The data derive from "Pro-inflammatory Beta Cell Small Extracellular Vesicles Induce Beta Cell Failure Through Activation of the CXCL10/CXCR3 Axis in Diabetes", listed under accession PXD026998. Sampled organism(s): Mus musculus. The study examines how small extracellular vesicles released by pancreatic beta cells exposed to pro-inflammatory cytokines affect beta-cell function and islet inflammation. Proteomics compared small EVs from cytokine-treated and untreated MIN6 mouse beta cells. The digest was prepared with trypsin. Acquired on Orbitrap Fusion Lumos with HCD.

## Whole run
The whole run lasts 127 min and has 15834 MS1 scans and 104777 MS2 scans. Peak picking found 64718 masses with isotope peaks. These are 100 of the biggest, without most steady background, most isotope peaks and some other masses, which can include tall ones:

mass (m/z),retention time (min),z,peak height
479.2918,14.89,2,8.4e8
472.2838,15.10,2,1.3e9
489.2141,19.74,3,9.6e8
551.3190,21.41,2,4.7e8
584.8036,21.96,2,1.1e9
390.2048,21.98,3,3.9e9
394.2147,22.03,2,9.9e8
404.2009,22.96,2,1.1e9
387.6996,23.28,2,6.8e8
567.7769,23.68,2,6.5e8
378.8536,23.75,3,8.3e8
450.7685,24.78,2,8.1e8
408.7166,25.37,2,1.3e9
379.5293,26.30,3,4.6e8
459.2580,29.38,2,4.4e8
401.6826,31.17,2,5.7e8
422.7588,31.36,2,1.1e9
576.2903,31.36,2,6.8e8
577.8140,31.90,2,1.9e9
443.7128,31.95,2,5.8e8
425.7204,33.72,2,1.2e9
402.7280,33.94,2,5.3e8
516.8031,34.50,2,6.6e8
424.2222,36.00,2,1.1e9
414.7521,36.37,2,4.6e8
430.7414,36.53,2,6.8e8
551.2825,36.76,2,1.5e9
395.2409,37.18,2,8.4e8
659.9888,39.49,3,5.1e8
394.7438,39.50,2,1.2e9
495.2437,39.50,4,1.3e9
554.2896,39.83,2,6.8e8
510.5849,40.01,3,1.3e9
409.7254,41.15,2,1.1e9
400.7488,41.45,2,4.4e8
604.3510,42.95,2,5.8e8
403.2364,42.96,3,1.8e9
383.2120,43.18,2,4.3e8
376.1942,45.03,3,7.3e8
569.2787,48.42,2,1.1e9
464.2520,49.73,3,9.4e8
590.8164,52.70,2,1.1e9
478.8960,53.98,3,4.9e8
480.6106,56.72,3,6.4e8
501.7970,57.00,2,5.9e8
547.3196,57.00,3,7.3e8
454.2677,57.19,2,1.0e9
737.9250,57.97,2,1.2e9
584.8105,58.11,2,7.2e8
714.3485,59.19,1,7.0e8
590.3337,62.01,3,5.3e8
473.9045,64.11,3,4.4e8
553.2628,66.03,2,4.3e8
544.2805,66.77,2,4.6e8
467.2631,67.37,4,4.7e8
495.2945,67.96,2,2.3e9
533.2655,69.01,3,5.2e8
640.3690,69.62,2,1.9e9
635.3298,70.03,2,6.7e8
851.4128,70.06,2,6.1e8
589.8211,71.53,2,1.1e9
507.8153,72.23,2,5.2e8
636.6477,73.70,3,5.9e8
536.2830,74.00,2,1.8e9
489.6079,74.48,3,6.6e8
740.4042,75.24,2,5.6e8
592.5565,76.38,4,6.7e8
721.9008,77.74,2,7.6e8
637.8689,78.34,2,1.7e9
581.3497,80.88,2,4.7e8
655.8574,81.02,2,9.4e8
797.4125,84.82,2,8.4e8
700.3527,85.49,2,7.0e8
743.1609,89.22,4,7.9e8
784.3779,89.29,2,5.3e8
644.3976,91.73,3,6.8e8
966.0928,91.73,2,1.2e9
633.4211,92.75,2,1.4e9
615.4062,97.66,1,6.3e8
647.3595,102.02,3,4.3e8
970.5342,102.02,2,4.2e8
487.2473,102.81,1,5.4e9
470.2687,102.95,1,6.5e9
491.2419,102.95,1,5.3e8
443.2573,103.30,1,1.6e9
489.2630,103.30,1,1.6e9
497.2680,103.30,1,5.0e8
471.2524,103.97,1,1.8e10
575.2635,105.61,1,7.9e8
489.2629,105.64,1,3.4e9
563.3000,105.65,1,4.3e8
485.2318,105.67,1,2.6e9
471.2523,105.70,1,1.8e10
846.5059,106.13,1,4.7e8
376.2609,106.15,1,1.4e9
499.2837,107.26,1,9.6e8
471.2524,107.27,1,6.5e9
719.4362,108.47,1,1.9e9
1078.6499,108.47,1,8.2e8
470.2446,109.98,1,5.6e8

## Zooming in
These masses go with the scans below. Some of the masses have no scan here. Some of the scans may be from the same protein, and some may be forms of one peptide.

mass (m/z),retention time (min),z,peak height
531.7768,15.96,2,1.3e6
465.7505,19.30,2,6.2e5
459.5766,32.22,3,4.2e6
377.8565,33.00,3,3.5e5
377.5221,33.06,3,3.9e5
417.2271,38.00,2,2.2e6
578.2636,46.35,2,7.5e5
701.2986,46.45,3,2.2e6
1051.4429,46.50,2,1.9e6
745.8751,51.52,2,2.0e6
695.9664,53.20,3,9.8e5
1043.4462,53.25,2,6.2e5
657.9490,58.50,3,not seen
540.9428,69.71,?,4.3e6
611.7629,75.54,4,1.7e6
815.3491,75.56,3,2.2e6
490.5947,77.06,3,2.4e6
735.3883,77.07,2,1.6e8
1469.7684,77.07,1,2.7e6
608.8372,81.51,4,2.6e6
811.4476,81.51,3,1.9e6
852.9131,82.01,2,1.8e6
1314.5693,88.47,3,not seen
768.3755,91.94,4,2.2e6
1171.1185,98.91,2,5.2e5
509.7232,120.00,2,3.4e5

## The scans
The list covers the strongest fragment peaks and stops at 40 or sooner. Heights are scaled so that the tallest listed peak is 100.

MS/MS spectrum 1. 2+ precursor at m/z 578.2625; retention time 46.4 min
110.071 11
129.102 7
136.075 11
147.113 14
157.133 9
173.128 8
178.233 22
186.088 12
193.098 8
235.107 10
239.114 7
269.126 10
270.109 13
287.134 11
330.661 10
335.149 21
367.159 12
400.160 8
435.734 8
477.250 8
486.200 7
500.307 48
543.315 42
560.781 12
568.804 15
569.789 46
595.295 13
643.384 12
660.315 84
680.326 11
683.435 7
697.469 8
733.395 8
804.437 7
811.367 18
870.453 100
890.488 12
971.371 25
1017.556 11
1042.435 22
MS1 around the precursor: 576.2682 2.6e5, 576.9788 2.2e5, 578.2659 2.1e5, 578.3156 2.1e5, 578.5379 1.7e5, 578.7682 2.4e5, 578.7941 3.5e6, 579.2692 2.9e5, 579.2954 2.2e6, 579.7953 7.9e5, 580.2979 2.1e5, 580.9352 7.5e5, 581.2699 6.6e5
Potential peptides:
  LAC(cam)MEEFQK (confidence 90%)
Fragment annotation: 147.113 (y1+) | 680.326 (y5+) | 811.367 (y6+) | 486.200 (y7++) | 1042.435 (y8+) | 129.102 (y1-H2O+) | 157.133 (a2+)

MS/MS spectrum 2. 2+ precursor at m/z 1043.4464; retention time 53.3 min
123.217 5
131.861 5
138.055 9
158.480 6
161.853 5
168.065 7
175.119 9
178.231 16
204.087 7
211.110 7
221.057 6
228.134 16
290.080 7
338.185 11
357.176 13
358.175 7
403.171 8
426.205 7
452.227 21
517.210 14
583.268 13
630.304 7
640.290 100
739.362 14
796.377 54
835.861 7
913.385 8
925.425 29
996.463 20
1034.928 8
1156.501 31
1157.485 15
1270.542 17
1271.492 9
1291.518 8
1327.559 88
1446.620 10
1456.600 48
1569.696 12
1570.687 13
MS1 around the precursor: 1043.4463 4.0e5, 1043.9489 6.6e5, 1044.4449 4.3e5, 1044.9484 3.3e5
Potential peptides:
  LNEC(cam)LEGNC(cam)AEGVGMNYR (confidence 99%)
Fragment annotation: 175.119 (y1+) | 338.185 (y2+) | 452.227 (y3+) | 583.268 (y4+) | 640.290 (y5+) | 739.362 (y6+) | 796.377 (y7+) | 925.425 (y8+) | 996.463 (y9+) | 1156.501 (y10+) | 1270.542 (y11+) | 1327.559 (y12+) | 1456.600 (y13+) | 1569.696 (y14+) | 228.134 (b2+) | 357.176 (b3+) | 517.210 (b4+) | 630.304 (b5+) | 1446.620 (b13+) | 211.110 (b2-NH3+) | 913.385 (b8-NH3+) | 1034.928 (prec-NH3++) | 290.080 (internal EC(cam)) | 1570.687 (y14+ 13C)

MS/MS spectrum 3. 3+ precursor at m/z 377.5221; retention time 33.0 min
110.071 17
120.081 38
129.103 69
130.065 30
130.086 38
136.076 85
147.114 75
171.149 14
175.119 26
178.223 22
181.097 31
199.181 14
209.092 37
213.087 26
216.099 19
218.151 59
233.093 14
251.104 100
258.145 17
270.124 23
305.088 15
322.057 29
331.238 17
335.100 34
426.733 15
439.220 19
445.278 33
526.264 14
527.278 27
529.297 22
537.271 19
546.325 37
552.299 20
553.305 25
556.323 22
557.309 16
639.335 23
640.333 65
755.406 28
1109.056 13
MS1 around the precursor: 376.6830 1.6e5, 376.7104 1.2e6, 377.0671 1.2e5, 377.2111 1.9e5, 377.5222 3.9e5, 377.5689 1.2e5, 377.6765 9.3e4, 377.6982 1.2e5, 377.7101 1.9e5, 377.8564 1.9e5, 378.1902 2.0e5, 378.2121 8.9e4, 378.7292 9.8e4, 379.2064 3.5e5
Potential peptides:
  DYPDIHTAAK (confidence 80%)
Fragment annotation: 147.114 (y1+) | 218.151 (y2+) | 755.406 (y7+) | 426.733 (y8++) | 129.103 (y1-H2O+) | 130.086 (y1-NH3+) | 251.104 (a2+) | 110.071 (immonium H) | 136.076 (immonium Y)

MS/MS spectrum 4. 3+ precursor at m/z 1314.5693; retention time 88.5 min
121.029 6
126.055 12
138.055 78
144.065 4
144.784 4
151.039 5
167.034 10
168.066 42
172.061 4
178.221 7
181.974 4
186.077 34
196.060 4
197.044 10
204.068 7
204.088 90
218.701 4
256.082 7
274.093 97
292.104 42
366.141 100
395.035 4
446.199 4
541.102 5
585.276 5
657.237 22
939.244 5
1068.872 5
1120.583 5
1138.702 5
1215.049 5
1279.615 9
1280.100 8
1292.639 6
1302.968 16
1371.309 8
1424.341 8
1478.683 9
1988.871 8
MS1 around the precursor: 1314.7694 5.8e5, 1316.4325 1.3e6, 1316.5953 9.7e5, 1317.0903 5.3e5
Potential peptides: no confident match

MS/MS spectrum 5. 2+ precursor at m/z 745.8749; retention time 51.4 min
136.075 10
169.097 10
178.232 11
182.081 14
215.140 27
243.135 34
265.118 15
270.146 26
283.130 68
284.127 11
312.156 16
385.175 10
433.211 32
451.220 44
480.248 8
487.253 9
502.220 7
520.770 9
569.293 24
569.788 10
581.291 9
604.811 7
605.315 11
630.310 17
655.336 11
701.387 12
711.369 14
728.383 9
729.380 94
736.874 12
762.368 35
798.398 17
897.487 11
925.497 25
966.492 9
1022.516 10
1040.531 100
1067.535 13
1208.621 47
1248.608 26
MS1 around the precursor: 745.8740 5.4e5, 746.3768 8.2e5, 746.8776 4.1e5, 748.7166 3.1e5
Potential peptides:
  IEGSDKVPVDPATY (confidence 99%)
Fragment annotation: 182.081 (y1+) | 283.130 (y2+) | 451.220 (y4+) | 762.368 (y7+) | 1248.608 (y12+) | 243.135 (b2+) | 502.220 (b5+) | 630.310 (b6+) | 729.380 (b7+) | 925.497 (b9+) | 1040.531 (b10+) | 520.770 (b10++) | 569.293 (b11++) | 1208.621 (b12+) | 604.811 (b12++) | 655.336 (b13++) | 265.118 (y2-H2O+) | 433.211 (y4-H2O+) | 711.369 (b7-H2O+) | 1022.516 (b10-H2O+) | 215.140 (a2+) | 701.387 (a7+) | 736.874 (prec-H2O++) | 169.097 (internal PA) | 270.146 (internal PAT) | 284.127 (internal DPA) | 312.156 (internal PVD) | 385.175 (internal DPAT) | 480.248 (internal PVDPA) | 581.291 (internal PVDPAT) | 136.075 (immonium Y)

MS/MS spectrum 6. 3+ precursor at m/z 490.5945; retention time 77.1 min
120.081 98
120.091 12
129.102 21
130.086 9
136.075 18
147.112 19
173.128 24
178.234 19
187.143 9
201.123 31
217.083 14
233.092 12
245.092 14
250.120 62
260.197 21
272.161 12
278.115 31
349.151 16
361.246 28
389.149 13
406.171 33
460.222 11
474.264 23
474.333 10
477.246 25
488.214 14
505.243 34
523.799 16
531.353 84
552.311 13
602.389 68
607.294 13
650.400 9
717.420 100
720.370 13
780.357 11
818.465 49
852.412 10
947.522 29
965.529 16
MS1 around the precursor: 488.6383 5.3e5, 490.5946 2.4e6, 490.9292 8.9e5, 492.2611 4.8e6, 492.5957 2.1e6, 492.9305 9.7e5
Potential peptides:
  NYAGVFTDAGLTLK (confidence 99%)
Fragment annotation: 147.112 (y1+) | 260.197 (y2+) | 361.246 (y3+) | 474.333 (y4+) | 531.353 (y5+) | 602.389 (y6+) | 717.420 (y7+) | 818.465 (y8+) | 965.529 (y9+) | 278.115 (b2+) | 349.151 (b3+) | 406.171 (b4+) | 505.243 (b5+) | 129.102 (y1-H2O+) | 130.086 (y1-NH3+) | 947.522 (y9-H2O+) | 474.264 (y9-H2O++) | 523.799 (y10-H2O++) | 552.311 (y11-H2O++) | 389.149 (b4-NH3+) | 488.214 (b5-NH3+) | 250.120 (a2+) | 477.246 (a5+) | 217.083 (internal TD) | 272.161 (internal GLT) | 120.081 (immonium F) | 136.075 (immonium Y)

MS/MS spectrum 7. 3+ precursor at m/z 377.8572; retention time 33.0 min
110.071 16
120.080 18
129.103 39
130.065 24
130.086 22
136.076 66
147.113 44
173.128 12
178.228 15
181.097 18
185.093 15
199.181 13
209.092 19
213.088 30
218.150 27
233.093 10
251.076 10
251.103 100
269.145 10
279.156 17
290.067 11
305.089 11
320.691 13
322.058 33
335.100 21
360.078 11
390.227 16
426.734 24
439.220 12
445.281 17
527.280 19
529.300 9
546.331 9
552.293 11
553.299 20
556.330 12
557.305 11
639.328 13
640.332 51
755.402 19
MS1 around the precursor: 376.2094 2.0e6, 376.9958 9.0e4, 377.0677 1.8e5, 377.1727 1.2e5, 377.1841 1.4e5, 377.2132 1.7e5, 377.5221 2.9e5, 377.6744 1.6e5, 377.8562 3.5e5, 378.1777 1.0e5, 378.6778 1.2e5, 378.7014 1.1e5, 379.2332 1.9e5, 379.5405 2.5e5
Potential peptides:
  DYPDIHTAAK with an M+1 precursor (confidence 99%)
Fragment annotation: 147.113 (y1+) | 218.150 (y2+) | 390.227 (y4+) | 320.691 (y6++) | 755.402 (y7+) | 426.734 (y8++) | 129.103 (y1-H2O+) | 130.086 (y1-NH3+) | 251.103 (a2+) | 110.071 (immonium H) | 136.076 (immonium Y)

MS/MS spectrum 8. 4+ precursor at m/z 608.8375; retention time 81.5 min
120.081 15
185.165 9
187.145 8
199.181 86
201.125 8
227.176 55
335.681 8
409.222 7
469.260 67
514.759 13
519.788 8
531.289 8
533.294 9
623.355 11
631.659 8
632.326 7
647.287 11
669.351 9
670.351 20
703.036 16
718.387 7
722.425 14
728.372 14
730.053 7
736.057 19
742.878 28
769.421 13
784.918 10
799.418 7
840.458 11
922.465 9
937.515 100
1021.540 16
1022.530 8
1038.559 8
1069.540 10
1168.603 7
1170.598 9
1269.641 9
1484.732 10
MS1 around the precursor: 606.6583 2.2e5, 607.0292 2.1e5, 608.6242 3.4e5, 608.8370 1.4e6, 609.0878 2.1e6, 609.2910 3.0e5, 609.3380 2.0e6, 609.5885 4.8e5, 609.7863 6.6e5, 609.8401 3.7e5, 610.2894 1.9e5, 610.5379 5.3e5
Potential peptides:
  LLVTLASHLPSDFTPAVHASLDK (confidence 99%)
Fragment annotation: 533.294 (y5+) | 670.351 (y6+) | 335.681 (y6++) | 769.421 (y7+) | 840.458 (y8+) | 937.515 (y9+) | 469.260 (y9++) | 1038.559 (y10+) | 519.788 (y10++) | 1484.732 (y14+) | 742.878 (y14++) | 799.418 (y15++) | 631.659 (y18+++) | 669.351 (y19+++) | 703.036 (y20+++) | 736.057 (y21+++) | 227.176 (b2+) | 1021.540 (y10-NH3+) | 1168.603 (y11-NH3+) | 199.181 (a2+) | 201.125 (internal VT) | 409.222 (internal LASH) | 120.081 (immonium F)

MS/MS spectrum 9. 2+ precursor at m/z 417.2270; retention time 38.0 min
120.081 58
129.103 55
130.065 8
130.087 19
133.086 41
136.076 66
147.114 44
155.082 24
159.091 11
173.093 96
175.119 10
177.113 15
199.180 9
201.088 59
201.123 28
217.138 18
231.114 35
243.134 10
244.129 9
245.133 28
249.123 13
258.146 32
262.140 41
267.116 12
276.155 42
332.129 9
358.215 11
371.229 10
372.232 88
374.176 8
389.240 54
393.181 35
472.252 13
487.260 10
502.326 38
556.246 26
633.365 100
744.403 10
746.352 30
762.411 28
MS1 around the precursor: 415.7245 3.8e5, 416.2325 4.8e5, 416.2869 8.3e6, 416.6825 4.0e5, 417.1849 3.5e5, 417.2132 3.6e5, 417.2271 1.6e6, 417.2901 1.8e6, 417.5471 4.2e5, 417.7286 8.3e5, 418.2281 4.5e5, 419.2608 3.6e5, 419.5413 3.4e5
Potential peptides:
  AEMIIEK (confidence 99%)
Fragment annotation: 147.114 (y1+) | 276.155 (y2+) | 389.240 (y3+) | 502.326 (y4+) | 633.365 (y5+) | 762.411 (y6+) | 201.088 (b2+) | 332.129 (b3+) | 129.103 (y1-H2O+) | 130.087 (y1-NH3+) | 258.146 (y2-H2O+) | 371.229 (y3-H2O+) | 744.403 (y6-H2O+) | 173.093 (a2+) | 217.138 (internal MI-CO) | 243.134 (internal IE) | 245.133 (internal MI) | 358.215 (internal MII) | 374.176 (internal EMI) | 487.260 (internal EMII)

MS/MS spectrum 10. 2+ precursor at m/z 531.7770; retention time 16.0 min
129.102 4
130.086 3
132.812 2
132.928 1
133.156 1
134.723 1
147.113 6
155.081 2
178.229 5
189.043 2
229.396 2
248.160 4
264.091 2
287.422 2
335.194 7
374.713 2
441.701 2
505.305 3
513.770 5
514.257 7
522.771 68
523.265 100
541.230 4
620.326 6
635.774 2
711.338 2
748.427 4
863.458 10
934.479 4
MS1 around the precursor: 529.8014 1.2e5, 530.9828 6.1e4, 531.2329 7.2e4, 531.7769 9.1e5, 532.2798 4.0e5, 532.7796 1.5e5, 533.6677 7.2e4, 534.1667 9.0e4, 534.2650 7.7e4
Potential peptides:
  QADKN(deam)GISTK (confidence 99%)
Fragment annotation: 147.113 (y1+) | 248.160 (y2+) | 335.194 (y3+) | 505.305 (y5+) | 620.326 (y6+) | 748.427 (y7+) | 374.713 (y7++) | 863.458 (y8+) | 934.479 (y9+) | 129.102 (y1-H2O+) | 130.086 (y1-NH3+) | 541.230 (b5-NH3+) | 711.338 (b7-NH3+) | 522.771 (prec-H2O++) | 523.265 (prec-NH3++)

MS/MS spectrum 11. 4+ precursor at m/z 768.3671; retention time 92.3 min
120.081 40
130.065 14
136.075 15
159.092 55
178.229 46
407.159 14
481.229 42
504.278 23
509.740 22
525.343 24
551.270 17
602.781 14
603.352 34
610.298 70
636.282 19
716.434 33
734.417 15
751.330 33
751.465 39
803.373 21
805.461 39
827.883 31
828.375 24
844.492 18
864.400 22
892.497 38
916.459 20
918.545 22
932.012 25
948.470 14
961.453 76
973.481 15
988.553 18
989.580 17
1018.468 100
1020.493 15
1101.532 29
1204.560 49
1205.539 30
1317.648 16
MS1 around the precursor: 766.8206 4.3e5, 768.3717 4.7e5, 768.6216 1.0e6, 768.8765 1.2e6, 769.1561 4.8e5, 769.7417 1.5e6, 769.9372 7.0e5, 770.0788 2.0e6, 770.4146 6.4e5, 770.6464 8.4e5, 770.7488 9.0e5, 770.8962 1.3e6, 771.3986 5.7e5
Potential peptides:
  FSSHVSGTLGQFYQDVLWGPLDTADDSK (confidence 90%)
Fragment annotation: 636.282 (y6+) | 864.400 (y8+) | 961.453 (y9+) | 481.229 (y9++) | 1018.468 (y10+) | 509.740 (y10++) | 1204.560 (y11+) | 602.781 (y11++) | 1317.648 (y12+) | 803.373 (b8+) | 916.459 (b9+) | 973.481 (b10+) | 1101.532 (b11+) | 551.270 (b11++) | 827.883 (b15++) | 407.159 (internal YQD) | 120.081 (immonium F) | 136.075 (immonium Y) | 159.092 (immonium W)

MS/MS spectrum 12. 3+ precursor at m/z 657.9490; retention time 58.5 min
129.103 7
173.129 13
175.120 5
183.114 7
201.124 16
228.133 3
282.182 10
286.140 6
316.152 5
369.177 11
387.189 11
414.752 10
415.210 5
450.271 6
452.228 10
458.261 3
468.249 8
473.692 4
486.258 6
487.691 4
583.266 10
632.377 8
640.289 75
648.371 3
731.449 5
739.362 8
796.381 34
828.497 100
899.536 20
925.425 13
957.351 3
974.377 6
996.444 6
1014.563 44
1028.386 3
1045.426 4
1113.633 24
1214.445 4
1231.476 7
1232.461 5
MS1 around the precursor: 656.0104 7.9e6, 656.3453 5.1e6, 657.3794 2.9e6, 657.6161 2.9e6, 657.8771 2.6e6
Compared with scan 2, the neutral mass is about 114.05 Da lighter. Recurring here: that scan's y1+, y3+, y4+, y5+, y6+, y7+, y8+ and y9+.
Potential peptides:
  LNECLEGNCAEGVGMNYR (confidence 90%)
Fragment annotation: 175.120 (y1+) | 452.228 (y3+) | 583.266 (y4+) | 640.289 (y5+) | 739.362 (y6+) | 796.381 (y7+) | 925.425 (y8+) | 996.444 (y9+) | 228.133 (b2+) | 286.140 (internal EGV)

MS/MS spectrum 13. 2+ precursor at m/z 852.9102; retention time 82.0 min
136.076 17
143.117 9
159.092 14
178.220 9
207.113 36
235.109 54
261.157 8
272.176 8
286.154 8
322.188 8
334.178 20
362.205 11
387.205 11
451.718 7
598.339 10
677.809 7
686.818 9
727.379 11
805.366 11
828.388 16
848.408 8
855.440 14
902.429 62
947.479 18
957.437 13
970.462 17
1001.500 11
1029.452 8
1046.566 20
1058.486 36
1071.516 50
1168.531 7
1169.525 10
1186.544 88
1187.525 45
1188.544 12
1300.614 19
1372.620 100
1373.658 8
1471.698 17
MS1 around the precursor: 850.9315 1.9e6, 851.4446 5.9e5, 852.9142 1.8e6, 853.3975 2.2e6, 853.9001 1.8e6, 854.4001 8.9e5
Potential peptides:
  GISFLETESTFMTNK (confidence 99%)
Fragment annotation: 261.157 (y2+) | 362.205 (y3+) | 828.388 (y7+) | 957.437 (y8+) | 1058.486 (y9+) | 1187.525 (y10+) | 1300.614 (y11+) | 1169.525 (y10-H2O+) | 387.205 (b4-H2O+) | 143.117 (a2+)

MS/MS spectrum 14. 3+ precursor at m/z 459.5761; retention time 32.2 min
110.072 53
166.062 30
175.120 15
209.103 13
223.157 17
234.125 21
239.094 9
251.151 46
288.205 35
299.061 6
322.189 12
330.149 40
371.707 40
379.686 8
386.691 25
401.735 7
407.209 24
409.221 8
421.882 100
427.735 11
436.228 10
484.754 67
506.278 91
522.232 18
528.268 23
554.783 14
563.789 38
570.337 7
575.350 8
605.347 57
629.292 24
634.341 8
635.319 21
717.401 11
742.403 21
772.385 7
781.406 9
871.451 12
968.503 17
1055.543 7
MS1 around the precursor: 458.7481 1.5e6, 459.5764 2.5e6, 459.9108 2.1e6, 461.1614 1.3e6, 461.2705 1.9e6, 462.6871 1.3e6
Potential peptides:
  IHASPEHVVMTR (confidence 99%)
Fragment annotation: 175.120 (y1+) | 407.209 (y3+) | 605.347 (y5+) | 742.403 (y6+) | 371.707 (y6++) | 968.503 (y8+) | 484.754 (y8++) | 1055.543 (y9+) | 528.268 (y9++) | 563.789 (y10++) | 421.882 (y11+++) | 251.151 (b2+) | 322.189 (b3+) | 409.221 (b4+) | 506.278 (b5+) | 635.319 (b6+) | 772.385 (b7+) | 386.691 (b7++) | 871.451 (b8+) | 436.228 (b8++) | 554.783 (y10-H2O++) | 223.157 (a2+) | 209.103 (internal HA) | 110.072 (immonium H)

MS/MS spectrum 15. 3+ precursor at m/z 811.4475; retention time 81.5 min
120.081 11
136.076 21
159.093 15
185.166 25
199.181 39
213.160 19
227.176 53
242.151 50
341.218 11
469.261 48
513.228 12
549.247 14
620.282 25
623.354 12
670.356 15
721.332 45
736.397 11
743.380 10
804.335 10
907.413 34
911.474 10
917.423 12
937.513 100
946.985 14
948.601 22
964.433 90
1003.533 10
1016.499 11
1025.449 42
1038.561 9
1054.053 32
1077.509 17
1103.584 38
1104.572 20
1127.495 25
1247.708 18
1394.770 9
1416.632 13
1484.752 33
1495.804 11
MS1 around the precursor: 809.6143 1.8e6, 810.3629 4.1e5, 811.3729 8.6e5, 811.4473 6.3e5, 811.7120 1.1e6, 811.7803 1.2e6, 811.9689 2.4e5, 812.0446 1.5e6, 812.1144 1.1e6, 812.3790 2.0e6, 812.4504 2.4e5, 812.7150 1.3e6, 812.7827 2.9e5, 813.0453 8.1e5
The same neutral mass as scan 8, at another charge and at about the same time. Shared peaks include that scan's b2+, y6+, y9+, y9++, y10+ and y14+.
Potential peptides:
  LLVTLASHLPSDFTPAVHASLDK (confidence 90%)
Fragment annotation: 670.356 (y6+) | 937.513 (y9+) | 469.261 (y9++) | 1038.561 (y10+) | 1484.752 (y14+) | 911.474 (y17++) | 946.985 (y18++) | 1003.533 (y19++) | 1054.053 (y20++) | 1103.584 (y21++) | 227.176 (b2+) | 948.601 (b9+) | 1247.708 (b12+) | 1394.770 (b13+) | 1495.804 (b14+) | 199.181 (a2+) | 185.166 (internal LV-CO) | 213.160 (internal LV) | 120.081 (immonium F)

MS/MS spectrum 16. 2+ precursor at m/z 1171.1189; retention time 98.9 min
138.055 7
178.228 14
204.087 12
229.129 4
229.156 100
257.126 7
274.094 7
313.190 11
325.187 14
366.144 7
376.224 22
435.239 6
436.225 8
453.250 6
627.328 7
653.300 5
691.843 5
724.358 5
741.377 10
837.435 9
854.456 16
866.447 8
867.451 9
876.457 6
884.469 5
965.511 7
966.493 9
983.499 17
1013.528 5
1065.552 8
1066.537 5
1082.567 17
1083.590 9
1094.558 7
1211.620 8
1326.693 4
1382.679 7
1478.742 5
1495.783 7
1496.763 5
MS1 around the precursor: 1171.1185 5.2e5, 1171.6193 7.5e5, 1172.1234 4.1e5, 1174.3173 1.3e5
Potential peptides:
  IAQWQNLEVENGLQQLTFPL (confidence 99%)
Fragment annotation: 229.156 (y2+) | 376.224 (y3+) | 313.190 (b3+) | 627.328 (b5+) | 741.377 (b6+) | 854.456 (b7+) | 983.499 (b8+) | 1082.567 (b9+) | 1211.620 (b10+) | 1382.679 (b12+) | 837.435 (b7-NH3+) | 1065.552 (b9-NH3+) | 1478.742 (b13-NH3+) | 229.129 (internal QQ-CO) | 257.126 (internal QQ)

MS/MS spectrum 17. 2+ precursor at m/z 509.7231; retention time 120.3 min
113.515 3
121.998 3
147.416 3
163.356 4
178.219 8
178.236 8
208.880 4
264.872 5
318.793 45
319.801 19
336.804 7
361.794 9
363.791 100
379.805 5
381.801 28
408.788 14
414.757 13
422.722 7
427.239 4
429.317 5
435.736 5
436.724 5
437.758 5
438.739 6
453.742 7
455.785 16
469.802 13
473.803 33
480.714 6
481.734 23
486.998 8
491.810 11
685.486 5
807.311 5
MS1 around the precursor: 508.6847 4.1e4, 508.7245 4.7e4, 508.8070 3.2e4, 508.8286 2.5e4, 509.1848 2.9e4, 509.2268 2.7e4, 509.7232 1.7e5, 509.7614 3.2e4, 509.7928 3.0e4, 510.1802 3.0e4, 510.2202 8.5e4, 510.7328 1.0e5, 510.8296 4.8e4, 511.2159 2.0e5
Potential peptides: none found

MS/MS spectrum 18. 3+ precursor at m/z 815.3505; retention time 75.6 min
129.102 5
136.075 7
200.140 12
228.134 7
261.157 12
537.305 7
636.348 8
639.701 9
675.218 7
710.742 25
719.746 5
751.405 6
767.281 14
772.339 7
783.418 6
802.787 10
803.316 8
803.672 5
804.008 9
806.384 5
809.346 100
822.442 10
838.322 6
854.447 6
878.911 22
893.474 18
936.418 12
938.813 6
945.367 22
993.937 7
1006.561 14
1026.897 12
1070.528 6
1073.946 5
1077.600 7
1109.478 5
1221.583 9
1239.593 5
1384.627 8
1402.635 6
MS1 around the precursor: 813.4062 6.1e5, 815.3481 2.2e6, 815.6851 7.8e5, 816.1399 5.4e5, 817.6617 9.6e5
Potential peptides:
  EPAC(cam)DDPDTEQAALAAVDYINK with a potassium ion in place of a proton (+37.956 Da); the site is not settled (confidence 90%)
Fragment annotation: 261.157 (y2+) | 537.305 (y4+) | 751.405 (y6+) | 822.442 (y7+) | 893.474 (y8+) | 1006.561 (y9+) | 1077.600 (y10+) | 878.911 (y16++) | 936.418 (y17++) | 993.937 (y18++) | 1073.946 (y19++) | 1109.478 (y20++) | 772.339 (y21+++) | 129.102 (y1-H2O+) | 767.281 (b7-H2O+) | 809.346 (prec-H2O+++) | 200.140 (internal IN-CO) | 228.134 (internal IN) | 136.075 (immonium Y)

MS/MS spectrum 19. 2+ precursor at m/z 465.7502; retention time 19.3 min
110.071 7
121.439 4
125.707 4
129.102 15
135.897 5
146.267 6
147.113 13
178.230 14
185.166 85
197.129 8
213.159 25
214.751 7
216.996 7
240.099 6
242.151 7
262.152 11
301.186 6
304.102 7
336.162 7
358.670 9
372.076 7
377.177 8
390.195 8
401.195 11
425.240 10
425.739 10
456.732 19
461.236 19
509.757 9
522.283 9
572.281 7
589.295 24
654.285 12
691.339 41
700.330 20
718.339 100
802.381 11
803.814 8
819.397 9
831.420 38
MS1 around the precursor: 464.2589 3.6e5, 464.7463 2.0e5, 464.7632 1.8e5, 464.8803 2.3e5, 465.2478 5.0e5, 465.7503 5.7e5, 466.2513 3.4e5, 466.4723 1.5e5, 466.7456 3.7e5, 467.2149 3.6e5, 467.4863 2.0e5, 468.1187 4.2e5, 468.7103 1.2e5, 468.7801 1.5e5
Potential peptides:
  VLEQANEK (confidence 99%)
Fragment annotation: 147.113 (y1+) | 390.195 (y3+) | 461.236 (y4+) | 589.295 (y5+) | 718.339 (y6+) | 831.420 (y7+) | 213.159 (b2+) | 129.102 (y1-H2O+) | 700.330 (y6-H2O+) | 185.166 (a2+)

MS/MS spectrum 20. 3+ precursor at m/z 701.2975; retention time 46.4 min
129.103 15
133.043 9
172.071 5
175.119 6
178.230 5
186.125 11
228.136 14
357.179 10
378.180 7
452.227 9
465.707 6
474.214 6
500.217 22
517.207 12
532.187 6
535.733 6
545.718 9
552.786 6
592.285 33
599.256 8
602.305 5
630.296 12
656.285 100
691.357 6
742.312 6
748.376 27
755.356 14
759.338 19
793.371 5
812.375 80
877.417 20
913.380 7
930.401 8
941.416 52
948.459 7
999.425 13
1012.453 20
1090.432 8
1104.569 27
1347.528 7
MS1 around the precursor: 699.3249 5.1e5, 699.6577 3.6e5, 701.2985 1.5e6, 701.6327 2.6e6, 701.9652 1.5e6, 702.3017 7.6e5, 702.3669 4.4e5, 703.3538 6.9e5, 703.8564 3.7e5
Relative to scan 2, the neutral mass is about 15.99 Da heavier. Recurring here: that scan's b2+, b3+, b4+, b5+, y1+ and y3+. Moved by the same mass: that scan's y4+ to 599.256, y5+ to 656.285, y6+ to 755.356, y7+ to 812.375, y8+ to 941.416.
Potential peptides:
  LNEC(cam)LEGNC(cam)AEGVGM(ox)NYR (confidence 99%)
Fragment annotation: 175.119 (y1+) | 452.227 (y3+) | 599.256 (y4+) | 656.285 (y5+) | 755.356 (y6+) | 378.180 (y6++) | 812.375 (y7+) | 941.416 (y8+) | 1012.453 (y9+) | 228.136 (b2+) | 357.179 (b3+) | 517.207 (b4+) | 630.296 (b5+) | 759.338 (b6+) | 930.401 (b8+) | 1090.432 (b9+) | 1347.528 (b12+) | 592.285 (y5-CH4SO+) | 691.357 (y6-CH4SO+) | 748.376 (y7-CH4SO+) | 877.417 (y8-CH4SO+) | 948.459 (y9-CH4SO+) | 742.312 (b6-NH3+) | 913.380 (b8-NH3+) | 172.071 (internal GN) | 133.043 (immonium C(cam))

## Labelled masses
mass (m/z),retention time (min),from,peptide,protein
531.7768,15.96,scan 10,QADKN(deam)GISTK,-
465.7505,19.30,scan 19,VLEQANEK,Kntc1
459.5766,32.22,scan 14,IHASPEHVVMTR,-
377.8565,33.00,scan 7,DYPDIHTAAK with an M+1 precursor,Kntc1
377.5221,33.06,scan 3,DYPDIHTAAK (uncertain),"Kntc1, if the peptide is right"
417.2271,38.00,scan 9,AEMIIEK,Scpep1
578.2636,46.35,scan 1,LAC(cam)MEEFQK,Ckap5
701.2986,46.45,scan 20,LNEC(cam)LEGNC(cam)AEGVGM(ox)NYR,-
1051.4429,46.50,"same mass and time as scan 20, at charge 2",LNEC(cam)LEGNC(cam)AEGVGM(ox)NYR,-
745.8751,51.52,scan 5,IEGSDKVPVDPATY,-
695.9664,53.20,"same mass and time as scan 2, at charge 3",LNEC(cam)LEGNC(cam)AEGVGMNYR,-
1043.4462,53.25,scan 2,LNEC(cam)LEGNC(cam)AEGVGMNYR,-
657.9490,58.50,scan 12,LNECLEGNCAEGVGMNYR,-
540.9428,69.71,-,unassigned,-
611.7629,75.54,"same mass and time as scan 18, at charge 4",EPAC(cam)DDPDTEQAALAAVDYINK with a potassium ion in place of a proton (+37.956 Da) (unlocalised),-
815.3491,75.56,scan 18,EPAC(cam)DDPDTEQAALAAVDYINK + a potassium ion in place of a proton (+37.956 Da) (site open),-
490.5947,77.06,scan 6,NYAGVFTDAGLTLK,-
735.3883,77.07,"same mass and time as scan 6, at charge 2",NYAGVFTDAGLTLK,-
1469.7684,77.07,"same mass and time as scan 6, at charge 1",NYAGVFTDAGLTLK,-
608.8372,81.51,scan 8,LLVTLASHLPSDFTPAVHASLDK,-
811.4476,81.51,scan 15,LLVTLASHLPSDFTPAVHASLDK,-
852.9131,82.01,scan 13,GISFLETESTFMTNK,-
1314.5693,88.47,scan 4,unassigned,-
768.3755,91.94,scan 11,FSSHVSGTLGQFYQDVLWGPLDTADDSK,-
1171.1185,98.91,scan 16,IAQWQNLEVENGLQQLTFPL,-
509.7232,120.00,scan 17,unassigned,-

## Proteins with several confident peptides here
- Scans 7 and 19: 2 peptides of Kinetochore-associated protein 1 (Kntc1, Q8C3Y4). These scans cover residues 1535-1542 and 1792-1801 of its 2207 residues. Scan 3 may belong here too.